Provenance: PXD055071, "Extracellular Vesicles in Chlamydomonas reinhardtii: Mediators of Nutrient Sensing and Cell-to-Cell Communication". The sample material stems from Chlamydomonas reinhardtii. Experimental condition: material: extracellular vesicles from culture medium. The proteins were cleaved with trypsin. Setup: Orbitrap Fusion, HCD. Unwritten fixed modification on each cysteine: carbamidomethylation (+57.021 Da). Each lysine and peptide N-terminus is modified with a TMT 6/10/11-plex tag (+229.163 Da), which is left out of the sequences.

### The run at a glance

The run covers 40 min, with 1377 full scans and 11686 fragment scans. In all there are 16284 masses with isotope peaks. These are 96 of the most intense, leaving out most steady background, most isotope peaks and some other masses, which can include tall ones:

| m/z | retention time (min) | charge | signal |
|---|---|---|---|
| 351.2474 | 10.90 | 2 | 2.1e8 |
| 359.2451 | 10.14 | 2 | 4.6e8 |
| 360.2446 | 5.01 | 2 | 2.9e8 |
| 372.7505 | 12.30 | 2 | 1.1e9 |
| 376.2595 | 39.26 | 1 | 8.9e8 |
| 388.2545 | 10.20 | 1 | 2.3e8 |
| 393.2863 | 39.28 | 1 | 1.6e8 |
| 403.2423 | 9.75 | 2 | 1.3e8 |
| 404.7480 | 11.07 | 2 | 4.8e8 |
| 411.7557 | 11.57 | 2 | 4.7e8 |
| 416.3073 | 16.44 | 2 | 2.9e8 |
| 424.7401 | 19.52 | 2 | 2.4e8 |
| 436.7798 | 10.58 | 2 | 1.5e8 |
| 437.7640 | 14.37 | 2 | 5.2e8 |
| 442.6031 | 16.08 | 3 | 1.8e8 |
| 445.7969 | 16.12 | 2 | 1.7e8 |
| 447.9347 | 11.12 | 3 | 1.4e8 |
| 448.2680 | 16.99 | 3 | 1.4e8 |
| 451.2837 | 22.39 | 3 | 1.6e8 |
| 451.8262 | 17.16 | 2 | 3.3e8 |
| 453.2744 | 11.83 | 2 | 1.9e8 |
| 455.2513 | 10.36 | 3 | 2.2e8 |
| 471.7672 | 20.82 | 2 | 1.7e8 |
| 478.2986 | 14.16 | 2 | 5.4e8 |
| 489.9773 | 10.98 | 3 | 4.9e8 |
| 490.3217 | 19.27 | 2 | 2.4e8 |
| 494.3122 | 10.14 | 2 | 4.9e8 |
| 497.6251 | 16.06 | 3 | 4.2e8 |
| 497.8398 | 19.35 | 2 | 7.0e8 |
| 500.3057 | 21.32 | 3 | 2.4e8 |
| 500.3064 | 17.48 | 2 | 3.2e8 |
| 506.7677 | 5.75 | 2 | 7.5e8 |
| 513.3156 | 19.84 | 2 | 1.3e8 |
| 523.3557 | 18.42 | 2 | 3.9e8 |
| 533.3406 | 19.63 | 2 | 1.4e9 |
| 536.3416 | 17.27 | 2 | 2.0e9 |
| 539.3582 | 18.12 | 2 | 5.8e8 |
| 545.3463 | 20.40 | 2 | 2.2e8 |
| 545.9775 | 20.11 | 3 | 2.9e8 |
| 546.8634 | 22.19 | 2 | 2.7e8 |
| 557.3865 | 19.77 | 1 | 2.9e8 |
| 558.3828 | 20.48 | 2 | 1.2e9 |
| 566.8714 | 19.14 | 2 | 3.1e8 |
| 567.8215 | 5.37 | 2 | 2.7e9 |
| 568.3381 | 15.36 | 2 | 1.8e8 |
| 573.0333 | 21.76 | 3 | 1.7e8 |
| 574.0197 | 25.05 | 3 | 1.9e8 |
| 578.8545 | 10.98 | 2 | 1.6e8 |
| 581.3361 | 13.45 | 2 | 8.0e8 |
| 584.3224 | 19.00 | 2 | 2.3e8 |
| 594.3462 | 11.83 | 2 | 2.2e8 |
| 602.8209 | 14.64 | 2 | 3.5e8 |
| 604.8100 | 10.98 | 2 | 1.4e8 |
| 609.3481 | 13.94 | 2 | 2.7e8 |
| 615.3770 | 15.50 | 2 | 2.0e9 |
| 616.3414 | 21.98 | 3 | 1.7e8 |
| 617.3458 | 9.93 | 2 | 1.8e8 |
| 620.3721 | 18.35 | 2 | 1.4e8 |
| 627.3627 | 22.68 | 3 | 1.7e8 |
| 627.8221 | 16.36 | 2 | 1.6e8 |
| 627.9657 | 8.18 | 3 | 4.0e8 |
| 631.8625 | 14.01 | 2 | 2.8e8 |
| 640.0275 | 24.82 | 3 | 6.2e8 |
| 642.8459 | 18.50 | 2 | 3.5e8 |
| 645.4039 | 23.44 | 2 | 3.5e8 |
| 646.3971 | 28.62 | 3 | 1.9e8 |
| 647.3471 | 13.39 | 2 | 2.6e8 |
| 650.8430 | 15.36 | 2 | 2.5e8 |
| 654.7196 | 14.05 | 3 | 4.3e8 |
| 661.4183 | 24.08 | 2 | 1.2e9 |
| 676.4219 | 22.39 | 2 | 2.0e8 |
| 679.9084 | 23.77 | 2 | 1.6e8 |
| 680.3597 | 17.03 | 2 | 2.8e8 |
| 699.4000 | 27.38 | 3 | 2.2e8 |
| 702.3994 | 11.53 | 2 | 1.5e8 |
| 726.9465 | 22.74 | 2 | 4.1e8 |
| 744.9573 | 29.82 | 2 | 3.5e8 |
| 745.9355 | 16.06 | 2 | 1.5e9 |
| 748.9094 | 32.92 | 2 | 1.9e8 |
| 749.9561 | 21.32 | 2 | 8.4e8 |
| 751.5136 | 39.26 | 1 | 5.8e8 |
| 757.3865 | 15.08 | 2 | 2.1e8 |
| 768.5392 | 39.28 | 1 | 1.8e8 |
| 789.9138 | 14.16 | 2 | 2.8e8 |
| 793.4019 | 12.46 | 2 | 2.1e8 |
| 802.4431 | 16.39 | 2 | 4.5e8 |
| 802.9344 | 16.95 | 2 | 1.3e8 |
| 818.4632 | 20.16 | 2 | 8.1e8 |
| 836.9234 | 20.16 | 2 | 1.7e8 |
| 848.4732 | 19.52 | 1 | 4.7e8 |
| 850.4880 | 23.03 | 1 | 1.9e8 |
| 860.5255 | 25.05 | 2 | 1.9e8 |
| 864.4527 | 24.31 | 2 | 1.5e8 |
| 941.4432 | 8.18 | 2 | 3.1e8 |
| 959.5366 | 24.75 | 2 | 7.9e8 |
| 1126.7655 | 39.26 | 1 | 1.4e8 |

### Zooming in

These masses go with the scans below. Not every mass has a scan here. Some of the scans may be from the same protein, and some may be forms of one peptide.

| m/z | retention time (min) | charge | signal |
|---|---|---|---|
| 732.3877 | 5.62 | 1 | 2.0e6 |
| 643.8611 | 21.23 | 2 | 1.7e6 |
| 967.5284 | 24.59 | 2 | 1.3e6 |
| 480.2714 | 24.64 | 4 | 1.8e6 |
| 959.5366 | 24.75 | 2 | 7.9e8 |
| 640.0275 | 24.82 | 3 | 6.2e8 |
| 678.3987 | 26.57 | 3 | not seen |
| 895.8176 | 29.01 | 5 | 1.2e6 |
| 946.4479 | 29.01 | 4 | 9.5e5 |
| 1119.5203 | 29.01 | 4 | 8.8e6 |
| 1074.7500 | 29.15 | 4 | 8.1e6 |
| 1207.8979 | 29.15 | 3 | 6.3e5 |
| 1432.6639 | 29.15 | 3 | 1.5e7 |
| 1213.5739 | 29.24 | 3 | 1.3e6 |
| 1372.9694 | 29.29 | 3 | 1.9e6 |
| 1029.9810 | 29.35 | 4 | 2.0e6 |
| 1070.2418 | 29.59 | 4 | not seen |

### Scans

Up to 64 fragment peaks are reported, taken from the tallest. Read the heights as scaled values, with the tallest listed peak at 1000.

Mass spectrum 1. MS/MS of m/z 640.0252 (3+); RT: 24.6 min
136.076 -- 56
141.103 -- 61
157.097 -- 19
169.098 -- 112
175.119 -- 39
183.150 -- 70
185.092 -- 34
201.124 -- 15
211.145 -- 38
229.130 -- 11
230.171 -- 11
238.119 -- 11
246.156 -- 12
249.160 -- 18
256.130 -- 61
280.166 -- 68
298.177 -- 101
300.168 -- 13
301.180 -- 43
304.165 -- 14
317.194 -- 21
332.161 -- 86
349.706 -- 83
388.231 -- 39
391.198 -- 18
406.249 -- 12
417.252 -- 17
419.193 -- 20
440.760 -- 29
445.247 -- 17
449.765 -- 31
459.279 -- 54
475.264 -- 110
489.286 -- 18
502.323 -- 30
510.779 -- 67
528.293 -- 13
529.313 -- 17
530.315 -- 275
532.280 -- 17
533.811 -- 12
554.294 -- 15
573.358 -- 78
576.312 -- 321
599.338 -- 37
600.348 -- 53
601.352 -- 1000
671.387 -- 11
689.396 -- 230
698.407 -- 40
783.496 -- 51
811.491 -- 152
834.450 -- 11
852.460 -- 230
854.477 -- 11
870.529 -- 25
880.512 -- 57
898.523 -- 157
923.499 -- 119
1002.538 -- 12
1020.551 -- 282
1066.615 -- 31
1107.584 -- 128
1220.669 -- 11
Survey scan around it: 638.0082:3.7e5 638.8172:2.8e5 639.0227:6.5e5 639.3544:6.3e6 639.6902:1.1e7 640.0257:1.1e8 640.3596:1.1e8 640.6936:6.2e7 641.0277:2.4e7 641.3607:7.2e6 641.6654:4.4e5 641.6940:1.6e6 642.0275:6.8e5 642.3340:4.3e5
Annotation: b5 = 601.352; y6 = 576.312; y10 = 1020.551; b4 = 530.315; y8 = 852.460; y7 = 689.396; b8 = 898.523; b7 = 811.491; y11 = 1107.584; y9 = 923.499; internal AP = 169.098; y5 = 475.264; internal PIS = 298.177; internal PAY = 332.161; a5 = 573.358; internal PI-CO = 183.150; internal PIS-H2O = 280.166; y10²⁺ = 510.779; internal SPA = 256.130; internal AP-CO = 141.103; b8-H2O = 880.512; immonium Y = 136.076; b3 = 459.279; a7 = 783.496; b6 = 698.407; y1 = 175.119; y4 = 388.231; internal PI = 211.145; internal SP = 185.092; b10 = 1066.615; a4 = 502.323; a8 = 870.529; y3 = 317.194; internal SPAY = 419.193; internal SP-CO = 157.097; internal PAYL = 445.247; internal IS = 201.124; y11²⁺ = 554.294; y3-NH3 = 300.168; y2 = 246.156; y10-H2O = 1002.538; y8-H2O = 834.450; internal SPA-H2O = 238.119; y2-NH3 = 229.130; y12 = 1220.669; tag ion = 230.171; y7-H2O = 671.387
Best candidate: AGTAAPISPAYLTSAAAR, 99%
Protein: Uncharacterized protein (CHLRE_09g392867v5, A0A2K3DCH9)

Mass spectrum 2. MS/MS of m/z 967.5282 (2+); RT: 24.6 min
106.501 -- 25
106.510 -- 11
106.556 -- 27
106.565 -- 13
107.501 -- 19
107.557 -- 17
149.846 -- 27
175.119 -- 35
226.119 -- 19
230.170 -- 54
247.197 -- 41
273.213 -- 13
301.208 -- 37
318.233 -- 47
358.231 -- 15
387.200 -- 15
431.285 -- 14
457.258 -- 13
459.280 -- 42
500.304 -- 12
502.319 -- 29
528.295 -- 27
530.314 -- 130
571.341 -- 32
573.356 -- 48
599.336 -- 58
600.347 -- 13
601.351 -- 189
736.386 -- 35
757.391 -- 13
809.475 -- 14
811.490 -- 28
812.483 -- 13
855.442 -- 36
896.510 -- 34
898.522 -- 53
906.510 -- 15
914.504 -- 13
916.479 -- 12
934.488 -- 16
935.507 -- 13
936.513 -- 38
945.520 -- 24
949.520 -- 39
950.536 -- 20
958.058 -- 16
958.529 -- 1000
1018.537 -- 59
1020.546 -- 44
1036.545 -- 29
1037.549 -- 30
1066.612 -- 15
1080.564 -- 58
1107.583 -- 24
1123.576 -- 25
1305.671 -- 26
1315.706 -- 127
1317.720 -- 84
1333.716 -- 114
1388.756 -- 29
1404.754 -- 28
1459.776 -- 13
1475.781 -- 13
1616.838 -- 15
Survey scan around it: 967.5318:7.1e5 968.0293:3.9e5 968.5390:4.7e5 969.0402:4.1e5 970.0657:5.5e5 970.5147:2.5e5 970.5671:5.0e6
Annotation: no assignments
Best candidate: unassigned

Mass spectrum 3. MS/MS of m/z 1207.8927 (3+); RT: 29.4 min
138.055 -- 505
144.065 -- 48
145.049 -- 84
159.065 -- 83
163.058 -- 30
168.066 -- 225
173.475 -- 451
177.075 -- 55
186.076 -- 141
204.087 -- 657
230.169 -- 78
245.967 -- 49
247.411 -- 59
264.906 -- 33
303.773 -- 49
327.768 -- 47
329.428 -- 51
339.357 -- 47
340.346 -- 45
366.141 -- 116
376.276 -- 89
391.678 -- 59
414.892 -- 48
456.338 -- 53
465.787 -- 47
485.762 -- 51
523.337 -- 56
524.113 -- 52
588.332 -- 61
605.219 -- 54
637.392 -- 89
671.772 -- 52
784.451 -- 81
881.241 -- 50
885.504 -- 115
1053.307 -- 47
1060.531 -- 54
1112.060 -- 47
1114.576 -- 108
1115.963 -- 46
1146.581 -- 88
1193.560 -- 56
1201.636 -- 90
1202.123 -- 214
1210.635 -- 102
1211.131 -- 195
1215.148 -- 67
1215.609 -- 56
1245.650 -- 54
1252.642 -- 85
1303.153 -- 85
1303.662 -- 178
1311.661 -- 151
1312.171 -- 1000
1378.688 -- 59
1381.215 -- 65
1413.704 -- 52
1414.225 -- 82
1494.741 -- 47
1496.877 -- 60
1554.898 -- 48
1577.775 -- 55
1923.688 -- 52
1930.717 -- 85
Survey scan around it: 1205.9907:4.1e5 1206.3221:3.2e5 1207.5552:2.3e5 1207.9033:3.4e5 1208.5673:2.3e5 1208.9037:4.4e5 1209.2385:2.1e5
Annotation: Y1²⁺ = 1312.171; HexNAc oxonium = 204.087; HexNAc fragment oxonium = 138.055; HexNAc-2H2O oxonium = 168.066; Y0²⁺ iso1 = 1211.131; HexNAc-H2O oxonium = 186.076; HexHexNAc oxonium = 366.141; y5 = 885.504; y8 = 1114.576; Y0²⁺ = 1210.635; y1 = 376.276; y3 = 637.392; y4 = 784.451; tag ion = 230.169; y10 = 1378.688; y9 = 1215.609; y2 = 523.337; b2 = 456.338; Y2²⁺ = 1413.704; HexNAc fragment oxonium = 144.065; Y3²⁺ = 1494.741
Best candidate: LLGNNSDVYTGGDTFNFK with an N-glycan of about 1200 Da, composition not settled, taking the precursor as the M+1 isotope peak, 90%
Protein: Uncharacterized protein (CHLRE_09g392867v5, A0A2K3DCH9)

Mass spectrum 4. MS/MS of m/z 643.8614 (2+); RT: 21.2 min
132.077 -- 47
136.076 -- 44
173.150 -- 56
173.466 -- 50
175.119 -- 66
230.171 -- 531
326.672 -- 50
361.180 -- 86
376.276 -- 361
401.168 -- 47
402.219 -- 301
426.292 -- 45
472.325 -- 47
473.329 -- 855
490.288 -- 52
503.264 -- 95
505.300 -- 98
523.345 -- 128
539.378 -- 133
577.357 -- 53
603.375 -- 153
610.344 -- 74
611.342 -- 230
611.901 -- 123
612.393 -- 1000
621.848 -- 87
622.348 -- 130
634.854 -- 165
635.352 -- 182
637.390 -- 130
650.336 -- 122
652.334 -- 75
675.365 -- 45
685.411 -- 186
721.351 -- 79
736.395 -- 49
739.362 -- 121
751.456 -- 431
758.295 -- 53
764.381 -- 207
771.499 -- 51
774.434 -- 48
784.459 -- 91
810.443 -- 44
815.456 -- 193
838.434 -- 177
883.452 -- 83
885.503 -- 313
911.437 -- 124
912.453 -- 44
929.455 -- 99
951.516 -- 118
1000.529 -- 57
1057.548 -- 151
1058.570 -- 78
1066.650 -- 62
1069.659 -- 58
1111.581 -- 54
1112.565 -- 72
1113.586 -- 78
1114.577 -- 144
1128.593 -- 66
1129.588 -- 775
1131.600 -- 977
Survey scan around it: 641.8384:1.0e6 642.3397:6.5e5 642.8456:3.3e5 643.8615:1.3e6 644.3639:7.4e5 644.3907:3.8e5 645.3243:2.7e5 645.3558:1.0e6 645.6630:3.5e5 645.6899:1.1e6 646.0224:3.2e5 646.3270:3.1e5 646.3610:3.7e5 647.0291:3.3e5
Annotation: tag ion = 230.171; y1 = 376.276; y5 = 885.503; b2 = 402.219; b5 = 764.381; precursor-NH3²⁺ = 635.352; precursor-H2O²⁺ = 634.854; y3 = 637.390; y2 = 523.345; b6 = 911.437; b4 = 650.336; b3 = 503.264; y4 = 784.459; a6 = 883.452; y6 = 1000.529
Best candidate: GDTFNFK, 99%
Protein: Uncharacterized protein (CHLRE_09g392867v5, A0A2K3DCH9)

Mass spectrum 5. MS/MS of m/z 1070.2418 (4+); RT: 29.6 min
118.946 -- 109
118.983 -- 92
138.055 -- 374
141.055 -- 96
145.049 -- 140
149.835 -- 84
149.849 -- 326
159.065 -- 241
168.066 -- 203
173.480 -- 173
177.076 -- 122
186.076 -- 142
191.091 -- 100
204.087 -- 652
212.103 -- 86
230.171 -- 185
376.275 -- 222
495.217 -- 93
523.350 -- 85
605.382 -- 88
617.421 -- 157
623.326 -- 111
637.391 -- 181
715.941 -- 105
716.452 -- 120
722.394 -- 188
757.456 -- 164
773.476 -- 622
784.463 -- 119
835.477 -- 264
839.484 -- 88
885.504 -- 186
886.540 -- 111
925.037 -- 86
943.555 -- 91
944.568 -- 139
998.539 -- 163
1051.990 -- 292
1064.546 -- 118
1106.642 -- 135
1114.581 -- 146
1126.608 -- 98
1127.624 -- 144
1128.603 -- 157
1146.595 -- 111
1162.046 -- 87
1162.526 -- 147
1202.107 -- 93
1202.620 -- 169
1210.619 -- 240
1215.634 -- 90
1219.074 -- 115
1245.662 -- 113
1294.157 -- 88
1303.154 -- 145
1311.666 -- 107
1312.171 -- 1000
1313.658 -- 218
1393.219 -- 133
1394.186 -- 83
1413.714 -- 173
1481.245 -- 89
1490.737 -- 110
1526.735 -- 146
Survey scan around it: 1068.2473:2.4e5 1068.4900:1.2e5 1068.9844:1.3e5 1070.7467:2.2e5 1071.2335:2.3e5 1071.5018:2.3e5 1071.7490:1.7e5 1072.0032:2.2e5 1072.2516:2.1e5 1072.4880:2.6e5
Annotation: Y1²⁺ = 1312.171; HexNAc oxonium = 204.087; HexNAc fragment oxonium = 138.055; Y0²⁺ = 1210.619; y1 = 376.275; HexNAc-2H2O oxonium = 168.066; y5 = 885.504; tag ion = 230.171; y3 = 637.391; Y2²⁺ = 1413.714; y8 = 1114.581; HexNAc-H2O oxonium = 186.076; y4 = 784.463; y9 = 1215.634; y2 = 523.350
Best candidate: LLGNNSDVYTGGDTFNFK plus an N-glycan near 1858 Da; its composition is open, 90%
Protein: Uncharacterized protein (CHLRE_09g392867v5, A0A2K3DCH9)

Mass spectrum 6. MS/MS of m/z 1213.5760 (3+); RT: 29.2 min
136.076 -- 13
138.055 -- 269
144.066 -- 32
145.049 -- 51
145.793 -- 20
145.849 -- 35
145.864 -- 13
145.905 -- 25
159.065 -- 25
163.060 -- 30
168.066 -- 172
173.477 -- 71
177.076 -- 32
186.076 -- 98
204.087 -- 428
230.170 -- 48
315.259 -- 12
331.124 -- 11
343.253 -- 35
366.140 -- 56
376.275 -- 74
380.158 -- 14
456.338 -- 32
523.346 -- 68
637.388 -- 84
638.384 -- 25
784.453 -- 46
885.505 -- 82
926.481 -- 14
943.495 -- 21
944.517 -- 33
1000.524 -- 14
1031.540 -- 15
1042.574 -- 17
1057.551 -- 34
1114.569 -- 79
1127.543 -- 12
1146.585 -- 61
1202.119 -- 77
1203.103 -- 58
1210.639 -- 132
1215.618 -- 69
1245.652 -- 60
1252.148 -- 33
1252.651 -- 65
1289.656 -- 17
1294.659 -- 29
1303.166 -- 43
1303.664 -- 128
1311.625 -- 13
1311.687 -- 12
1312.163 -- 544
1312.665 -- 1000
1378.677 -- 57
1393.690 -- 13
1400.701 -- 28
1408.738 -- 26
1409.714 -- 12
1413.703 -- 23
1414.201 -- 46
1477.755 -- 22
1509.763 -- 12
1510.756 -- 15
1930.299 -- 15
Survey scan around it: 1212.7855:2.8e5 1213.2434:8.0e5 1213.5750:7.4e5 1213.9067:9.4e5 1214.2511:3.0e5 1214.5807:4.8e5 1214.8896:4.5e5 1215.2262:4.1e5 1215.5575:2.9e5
Annotation: Y1²⁺ iso1 = 1312.665; Y1²⁺ = 1312.163; HexNAc oxonium = 204.087; HexNAc fragment oxonium = 138.055; HexNAc-2H2O oxonium = 168.066; Y0²⁺ = 1210.639; HexNAc-H2O oxonium = 186.076; y3 = 637.388; y5 = 885.505; y8 = 1114.569; y1 = 376.275; y9 = 1215.618; y2 = 523.346; y10 = 1378.677; HexHexNAc oxonium = 366.140; tag ion = 230.170; y4 = 784.453; Y2²⁺ iso1 = 1414.201; b1 = 343.253; y7 = 1057.551; b2 = 456.338; HexNAc fragment oxonium = 144.066; Y2²⁺ = 1413.703; y11 = 1477.755; b7 = 943.495; b10-NH3 = 1289.656; b8 = 1042.574; y6 = 1000.524; b7-NH3 = 926.481; immonium Y = 136.076; a1 = 315.259; internal TGGD = 331.124
Best candidate: LLGNNSDVYTGGDTFNFK with an N-glycan of about 1216 Da, composition not settled, taking the precursor as the M+2 isotope peak, 90%
Protein: Uncharacterized protein (CHLRE_09g392867v5, A0A2K3DCH9)

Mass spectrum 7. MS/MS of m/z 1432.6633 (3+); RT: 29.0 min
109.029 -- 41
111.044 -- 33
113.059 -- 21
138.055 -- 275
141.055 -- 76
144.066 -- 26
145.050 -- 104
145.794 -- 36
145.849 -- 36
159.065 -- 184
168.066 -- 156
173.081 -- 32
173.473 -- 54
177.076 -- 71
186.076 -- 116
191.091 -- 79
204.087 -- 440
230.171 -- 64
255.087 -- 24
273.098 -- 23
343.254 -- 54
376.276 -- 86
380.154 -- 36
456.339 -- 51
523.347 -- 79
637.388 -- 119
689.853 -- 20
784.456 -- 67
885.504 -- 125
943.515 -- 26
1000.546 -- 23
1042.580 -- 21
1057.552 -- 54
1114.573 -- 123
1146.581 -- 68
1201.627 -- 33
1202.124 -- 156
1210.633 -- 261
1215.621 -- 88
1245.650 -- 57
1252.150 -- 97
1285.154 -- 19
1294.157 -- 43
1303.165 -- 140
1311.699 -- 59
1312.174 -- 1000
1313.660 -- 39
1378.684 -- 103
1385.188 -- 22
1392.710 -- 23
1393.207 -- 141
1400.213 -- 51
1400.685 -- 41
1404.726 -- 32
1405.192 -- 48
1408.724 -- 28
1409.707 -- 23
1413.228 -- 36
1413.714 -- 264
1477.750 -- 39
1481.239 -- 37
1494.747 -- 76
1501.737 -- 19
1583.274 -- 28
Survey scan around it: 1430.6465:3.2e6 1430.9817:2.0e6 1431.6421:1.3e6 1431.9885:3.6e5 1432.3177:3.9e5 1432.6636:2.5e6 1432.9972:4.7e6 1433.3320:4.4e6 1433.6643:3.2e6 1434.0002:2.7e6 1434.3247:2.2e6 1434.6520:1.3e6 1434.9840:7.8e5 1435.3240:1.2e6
Annotation: Y1²⁺ = 1312.174; HexNAc oxonium = 204.087; HexNAc fragment oxonium = 138.055; Y2²⁺ = 1413.714; Y0²⁺ = 1210.633; HexNAc-2H2O oxonium = 168.066; y5 = 885.504; y8 = 1114.573; y3 = 637.388; HexNAc-H2O oxonium = 186.076; y10 = 1378.684; y9 = 1215.621; y1 = 376.276; y2 = 523.347; Y3²⁺ = 1494.747; y4 = 784.456; tag ion = 230.171; y7 = 1057.552; b1 = 343.254; b2 = 456.339; y11 = 1477.750; HexNAc fragment oxonium = 144.066; Y1+Fuc²⁺ = 1385.188; b8 = 1042.580; y10²⁺ = 689.853
Best candidate: LLGNNSDVYTGGDTFNFK carrying about 1874 Da of N-glycan of unsettled composition, taking the precursor as the M+2 isotope peak, 90%
Protein: Uncharacterized protein (CHLRE_09g392867v5, A0A2K3DCH9)

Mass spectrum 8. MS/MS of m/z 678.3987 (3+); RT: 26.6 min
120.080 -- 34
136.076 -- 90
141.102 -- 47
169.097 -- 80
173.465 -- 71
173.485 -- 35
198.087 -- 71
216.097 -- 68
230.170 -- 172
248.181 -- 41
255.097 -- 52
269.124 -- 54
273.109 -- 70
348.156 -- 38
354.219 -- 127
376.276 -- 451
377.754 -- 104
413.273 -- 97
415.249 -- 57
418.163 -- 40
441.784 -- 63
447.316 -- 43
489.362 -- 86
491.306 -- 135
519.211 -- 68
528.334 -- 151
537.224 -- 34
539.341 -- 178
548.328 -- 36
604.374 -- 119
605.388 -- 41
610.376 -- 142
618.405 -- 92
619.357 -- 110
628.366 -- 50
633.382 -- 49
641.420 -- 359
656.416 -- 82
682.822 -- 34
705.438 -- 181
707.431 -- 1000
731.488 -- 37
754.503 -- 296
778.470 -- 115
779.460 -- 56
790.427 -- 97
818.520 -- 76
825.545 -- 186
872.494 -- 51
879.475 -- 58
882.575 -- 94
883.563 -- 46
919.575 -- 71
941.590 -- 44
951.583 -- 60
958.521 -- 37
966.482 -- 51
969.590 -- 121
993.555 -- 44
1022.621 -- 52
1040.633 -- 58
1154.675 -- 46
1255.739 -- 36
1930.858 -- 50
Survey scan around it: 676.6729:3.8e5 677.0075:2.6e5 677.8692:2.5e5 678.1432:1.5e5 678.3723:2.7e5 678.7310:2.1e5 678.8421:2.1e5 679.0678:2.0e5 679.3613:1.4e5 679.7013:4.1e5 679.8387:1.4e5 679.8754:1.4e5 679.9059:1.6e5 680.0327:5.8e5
Annotation: y4 = 707.431; y1 = 376.276; b4 = 641.420; b5 = 754.503; b6 = 825.545; y2 = 539.341; tag ion = 230.170; b3 = 528.334; y3 = 610.376; y4²⁺ = 354.219; b8 = 969.590; y5 = 778.470; b7 = 882.575; immonium Y = 136.076; internal AP = 169.097; internal NT-H2O = 198.087; internal NT = 216.097; b8-H2O = 951.583; b9 = 1040.633; b2 = 415.249; b9-H2O = 1022.621; internal AP-CO = 141.102; b10 = 1154.675; y7 = 993.555; b11 = 1255.739
Best candidate: NALLLAGSANTAPAYK, 99%
Protein: Uncharacterized protein (CHLRE_09g392867v5, A0A2K3DCH9)

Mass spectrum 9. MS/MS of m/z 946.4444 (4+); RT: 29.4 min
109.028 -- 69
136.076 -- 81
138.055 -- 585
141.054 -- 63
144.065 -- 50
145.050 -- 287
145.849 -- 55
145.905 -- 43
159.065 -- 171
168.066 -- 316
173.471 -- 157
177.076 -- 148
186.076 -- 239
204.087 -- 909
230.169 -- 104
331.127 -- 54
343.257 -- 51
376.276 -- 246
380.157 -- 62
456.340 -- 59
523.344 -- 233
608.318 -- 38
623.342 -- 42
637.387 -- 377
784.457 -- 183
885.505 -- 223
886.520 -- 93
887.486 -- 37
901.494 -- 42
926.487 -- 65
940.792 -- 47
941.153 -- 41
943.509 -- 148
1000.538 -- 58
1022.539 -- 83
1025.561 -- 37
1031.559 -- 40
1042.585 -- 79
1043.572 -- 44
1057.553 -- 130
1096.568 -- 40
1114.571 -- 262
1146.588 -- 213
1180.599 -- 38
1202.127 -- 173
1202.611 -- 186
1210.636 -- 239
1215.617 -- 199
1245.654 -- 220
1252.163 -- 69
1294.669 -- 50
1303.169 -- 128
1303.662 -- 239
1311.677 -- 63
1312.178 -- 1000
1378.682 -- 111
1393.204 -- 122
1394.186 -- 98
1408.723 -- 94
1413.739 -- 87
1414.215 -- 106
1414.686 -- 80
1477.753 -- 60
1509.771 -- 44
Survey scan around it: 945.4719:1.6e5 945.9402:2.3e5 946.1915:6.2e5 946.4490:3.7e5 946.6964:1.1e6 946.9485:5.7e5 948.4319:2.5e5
Annotation: Y1²⁺ = 1312.178; HexNAc oxonium = 204.087; HexNAc fragment oxonium = 138.055; y3 = 637.387; HexNAc-2H2O oxonium = 168.066; y8 = 1114.571; y1 = 376.276; Y0²⁺ = 1210.636; HexNAc-H2O oxonium = 186.076; y2 = 523.344; y5 = 885.505; y9 = 1215.617; y4 = 784.457; b7 = 943.509; y7 = 1057.553; y10 = 1378.682; tag ion = 230.169; immonium Y = 136.076; b8 = 1042.585; b7-NH3 = 926.487; y11 = 1477.753; b2 = 456.340; y6 = 1000.538; internal TGGD = 331.127; b1 = 343.257; HexNAc fragment oxonium = 144.065; y8-H2O = 1096.568; y9²⁺ = 608.318; b8-NH3 = 1025.561
Best candidate: LLGN(+1362.48)NSDVYTGGDTFNFK, 90%
Protein: Uncharacterized protein (CHLRE_09g392867v5, A0A2K3DCH9)

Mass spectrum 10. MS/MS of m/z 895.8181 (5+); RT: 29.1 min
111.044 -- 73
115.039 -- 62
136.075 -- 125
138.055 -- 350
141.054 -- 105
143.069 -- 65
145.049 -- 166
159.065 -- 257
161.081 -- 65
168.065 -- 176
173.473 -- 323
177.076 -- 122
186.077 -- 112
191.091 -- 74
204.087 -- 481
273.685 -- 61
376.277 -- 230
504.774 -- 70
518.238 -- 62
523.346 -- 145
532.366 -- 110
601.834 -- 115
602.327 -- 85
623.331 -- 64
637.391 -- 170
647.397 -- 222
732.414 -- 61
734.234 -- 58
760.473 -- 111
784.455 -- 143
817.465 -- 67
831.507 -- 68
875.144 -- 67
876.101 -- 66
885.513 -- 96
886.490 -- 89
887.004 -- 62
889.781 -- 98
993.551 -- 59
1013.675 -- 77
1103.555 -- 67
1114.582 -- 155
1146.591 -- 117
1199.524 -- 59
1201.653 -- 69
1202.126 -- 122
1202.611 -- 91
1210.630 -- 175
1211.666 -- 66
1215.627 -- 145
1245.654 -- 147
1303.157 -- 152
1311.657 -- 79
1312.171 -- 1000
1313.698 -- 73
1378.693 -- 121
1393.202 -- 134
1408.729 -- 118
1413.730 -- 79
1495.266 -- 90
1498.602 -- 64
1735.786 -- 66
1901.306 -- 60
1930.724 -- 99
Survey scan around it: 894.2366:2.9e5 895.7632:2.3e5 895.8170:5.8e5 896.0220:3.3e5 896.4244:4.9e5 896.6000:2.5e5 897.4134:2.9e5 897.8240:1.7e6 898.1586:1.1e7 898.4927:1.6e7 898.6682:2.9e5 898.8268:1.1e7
Annotation: Y1²⁺ = 1312.171; HexNAc oxonium = 204.087; HexNAc fragment oxonium = 138.055; y1 = 376.277; HexNAc-2H2O oxonium = 168.065; Y0²⁺ = 1210.630; y3 = 637.391; y8 = 1114.582; y9 = 1215.627; y2 = 523.346; y4 = 784.455; immonium Y = 136.075; y10 = 1378.693; HexNAc-H2O oxonium = 186.077; y5 = 885.513; Y2²⁺ = 1413.730
Best candidate: LLGNNSDVYTGGDTFNFK with an N-glycan of about 2054 Da, composition not settled, taking the precursor as the M+1 isotope peak, 90%
Protein: Uncharacterized protein (CHLRE_09g392867v5, A0A2K3DCH9)

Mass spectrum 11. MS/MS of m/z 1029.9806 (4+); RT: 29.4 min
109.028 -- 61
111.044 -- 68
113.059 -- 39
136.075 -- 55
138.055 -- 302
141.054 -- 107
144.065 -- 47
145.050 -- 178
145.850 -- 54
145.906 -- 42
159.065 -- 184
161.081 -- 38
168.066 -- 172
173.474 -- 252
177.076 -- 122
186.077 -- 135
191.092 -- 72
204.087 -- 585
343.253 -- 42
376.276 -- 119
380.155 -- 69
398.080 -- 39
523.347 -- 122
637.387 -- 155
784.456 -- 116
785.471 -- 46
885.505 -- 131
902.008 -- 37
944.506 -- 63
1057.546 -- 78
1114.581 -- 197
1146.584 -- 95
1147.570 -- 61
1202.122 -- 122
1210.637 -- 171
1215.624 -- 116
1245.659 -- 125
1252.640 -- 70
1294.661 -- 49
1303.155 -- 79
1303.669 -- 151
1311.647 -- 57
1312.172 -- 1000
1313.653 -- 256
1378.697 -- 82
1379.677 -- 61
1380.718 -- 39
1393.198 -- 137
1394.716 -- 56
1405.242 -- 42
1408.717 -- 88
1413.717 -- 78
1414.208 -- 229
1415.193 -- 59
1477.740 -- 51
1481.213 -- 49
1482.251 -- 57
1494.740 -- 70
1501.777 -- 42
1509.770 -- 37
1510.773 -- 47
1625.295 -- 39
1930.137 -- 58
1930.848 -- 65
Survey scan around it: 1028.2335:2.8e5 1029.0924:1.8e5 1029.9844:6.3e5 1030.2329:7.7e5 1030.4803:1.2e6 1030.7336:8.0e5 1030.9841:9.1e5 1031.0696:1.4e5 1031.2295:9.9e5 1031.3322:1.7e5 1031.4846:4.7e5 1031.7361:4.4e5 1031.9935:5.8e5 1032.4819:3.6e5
Annotation: Y1²⁺ = 1312.172; HexNAc oxonium = 204.087; HexNAc fragment oxonium = 138.055; Y2²⁺ iso1 = 1414.208; y8 = 1114.581; HexNAc-2H2O oxonium = 168.066; Y0²⁺ = 1210.637; y3 = 637.387; HexNAc-H2O oxonium = 186.077; y5 = 885.505; y2 = 523.347; y1 = 376.276; y9 = 1215.624; y4 = 784.456; y10 = 1378.697; y7 = 1057.546; Y2²⁺ = 1413.717; Y3²⁺ = 1494.740; immonium Y = 136.075; y11 = 1477.740; HexNAc fragment oxonium = 144.065; b1 = 343.253
Best candidate: LLGNNSDVYTGGDTFNFK plus an N-glycan near 1696 Da; its composition is open, taking the precursor as the M+1 isotope peak, 90%
Protein: Uncharacterized protein (CHLRE_09g392867v5, A0A2K3DCH9)

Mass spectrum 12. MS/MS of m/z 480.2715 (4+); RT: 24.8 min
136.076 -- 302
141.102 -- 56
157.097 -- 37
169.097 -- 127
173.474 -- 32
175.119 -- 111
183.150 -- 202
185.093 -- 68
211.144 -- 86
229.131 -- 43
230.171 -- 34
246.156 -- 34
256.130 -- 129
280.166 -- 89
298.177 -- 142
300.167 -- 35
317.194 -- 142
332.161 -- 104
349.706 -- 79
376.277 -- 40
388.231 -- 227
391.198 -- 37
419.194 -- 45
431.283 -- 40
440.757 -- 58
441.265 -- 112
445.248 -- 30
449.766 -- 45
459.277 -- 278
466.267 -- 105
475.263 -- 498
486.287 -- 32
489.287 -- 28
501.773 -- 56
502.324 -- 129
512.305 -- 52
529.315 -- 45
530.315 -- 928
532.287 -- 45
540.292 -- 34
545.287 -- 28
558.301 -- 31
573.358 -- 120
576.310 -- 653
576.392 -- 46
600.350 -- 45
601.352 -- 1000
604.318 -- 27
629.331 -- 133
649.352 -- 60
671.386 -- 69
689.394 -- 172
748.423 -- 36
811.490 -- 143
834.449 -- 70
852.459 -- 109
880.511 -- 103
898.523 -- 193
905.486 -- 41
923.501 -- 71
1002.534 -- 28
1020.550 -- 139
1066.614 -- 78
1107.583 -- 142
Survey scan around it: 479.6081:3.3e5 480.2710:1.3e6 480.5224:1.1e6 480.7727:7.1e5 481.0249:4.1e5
The same neutral mass as scan 1, at another charge and at about the same time. The peaks in common include scan 1's y4, y5, y6, y7, y8, y9, y10 and y11.
Annotation: b5 = 601.352; b4 = 530.315; y6 = 576.310; y5 = 475.263; immonium Y = 136.076; b3 = 459.277; y4 = 388.231; internal PI-CO = 183.150; b8 = 898.523; y7 = 689.394; b7 = 811.490; y11 = 1107.583; y3 = 317.194; internal PIS = 298.177; y10 = 1020.550; internal PISPAY = 629.331; internal SPA = 256.130; internal AP = 169.097; a5 = 573.358; b3-H2O = 441.265; y1 = 175.119; y8 = 852.459; internal PISPA = 466.267; internal PAY = 332.161; b8-H2O = 880.511; internal PIS-H2O = 280.166; internal PI = 211.144; b10 = 1066.614; y9 = 923.501; y8-H2O = 834.449; y7-H2O = 671.386; internal SP = 185.093; internal AP-CO = 141.102; y10-H2O²⁺ = 501.773; b4-H2O = 512.305; internal SPAY = 419.194; y2-NH3 = 229.131; y9-H2O = 905.486; a3 = 431.283; internal SP-CO = 157.097; y3-NH3 = 300.167; y2 = 246.156; tag ion = 230.171; y6-H2O = 558.301; internal PAYL = 445.248; y10-H2O = 1002.534; y11-H2O²⁺ = 545.287
Best candidate: AGTAAPISPAYLTSAAAR, 99%
Protein: Uncharacterized protein (CHLRE_09g392867v5, A0A2K3DCH9)

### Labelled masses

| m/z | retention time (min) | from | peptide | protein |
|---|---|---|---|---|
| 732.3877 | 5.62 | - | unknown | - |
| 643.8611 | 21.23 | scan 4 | GDTFNFK | Uncharacterized protein (A0A2K3DCH9) |
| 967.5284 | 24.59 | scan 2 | unknown | - |
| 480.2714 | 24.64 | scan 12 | AGTAAPISPAYLTSAAAR | Uncharacterized protein (A0A2K3DCH9) |
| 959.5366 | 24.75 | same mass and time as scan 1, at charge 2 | AGTAAPISPAYLTSAAAR | Uncharacterized protein (A0A2K3DCH9) |
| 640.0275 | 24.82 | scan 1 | AGTAAPISPAYLTSAAAR | Uncharacterized protein (A0A2K3DCH9) |
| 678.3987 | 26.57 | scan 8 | NALLLAGSANTAPAYK | Uncharacterized protein (A0A2K3DCH9) |
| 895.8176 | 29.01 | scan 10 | LLGNNSDVYTGGDTFNFK with an N-glycan of about 2054 Da, composition not settled, taking the precursor as the M+1 isotope peak | Uncharacterized protein (A0A2K3DCH9) |
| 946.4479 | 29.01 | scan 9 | LLGN(+1362.48)NSDVYTGGDTFNFK | Uncharacterized protein (A0A2K3DCH9) |
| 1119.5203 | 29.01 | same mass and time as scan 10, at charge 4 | LLGNNSDVYTGGDTFNFK carrying about 2054 Da of N-glycan of unsettled composition, taking the precursor as the M+1 isotope peak | Uncharacterized protein (A0A2K3DCH9) |
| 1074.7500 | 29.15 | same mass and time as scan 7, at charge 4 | LLGNNSDVYTGGDTFNFK plus an N-glycan near 1874 Da; its composition is open, taking the precursor as the M+2 isotope peak | Uncharacterized protein (A0A2K3DCH9) |
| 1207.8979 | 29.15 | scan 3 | LLGNNSDVYTGGDTFNFK, glycosylated (about 1200 Da of glycan, composition uncertain), taking the precursor as the M+1 isotope peak | Uncharacterized protein (A0A2K3DCH9) |
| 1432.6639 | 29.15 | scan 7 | LLGNNSDVYTGGDTFNFK carrying about 1874 Da of N-glycan of unsettled composition, taking the precursor as the M+2 isotope peak | Uncharacterized protein (A0A2K3DCH9) |
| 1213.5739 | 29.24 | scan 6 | LLGNNSDVYTGGDTFNFK plus an N-glycan near 1216 Da; its composition is open, taking the precursor as the M+2 isotope peak | Uncharacterized protein (A0A2K3DCH9) |
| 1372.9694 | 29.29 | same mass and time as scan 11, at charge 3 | LLGNNSDVYTGGDTFNFK with an N-glycan of about 1696 Da, composition not settled, taking the precursor as the M+1 isotope peak | Uncharacterized protein (A0A2K3DCH9) |
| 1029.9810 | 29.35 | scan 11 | LLGNNSDVYTGGDTFNFK plus an N-glycan near 1696 Da; its composition is open, taking the precursor as the M+1 isotope peak | Uncharacterized protein (A0A2K3DCH9) |
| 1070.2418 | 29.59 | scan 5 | LLGNNSDVYTGGDTFNFK carrying about 1858 Da of N-glycan of unsettled composition | Uncharacterized protein (A0A2K3DCH9) |

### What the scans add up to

- Scans 1, 3, 4, 5, 6, 7, 8, 9, 10, 11 and 12: 4 peptides of Uncharacterized protein (CHLRE_09g392867v5, A0A2K3DCH9). These scans cover residues 1210-1227, 1230-1245 and 1355-1372 of its 4389 residues.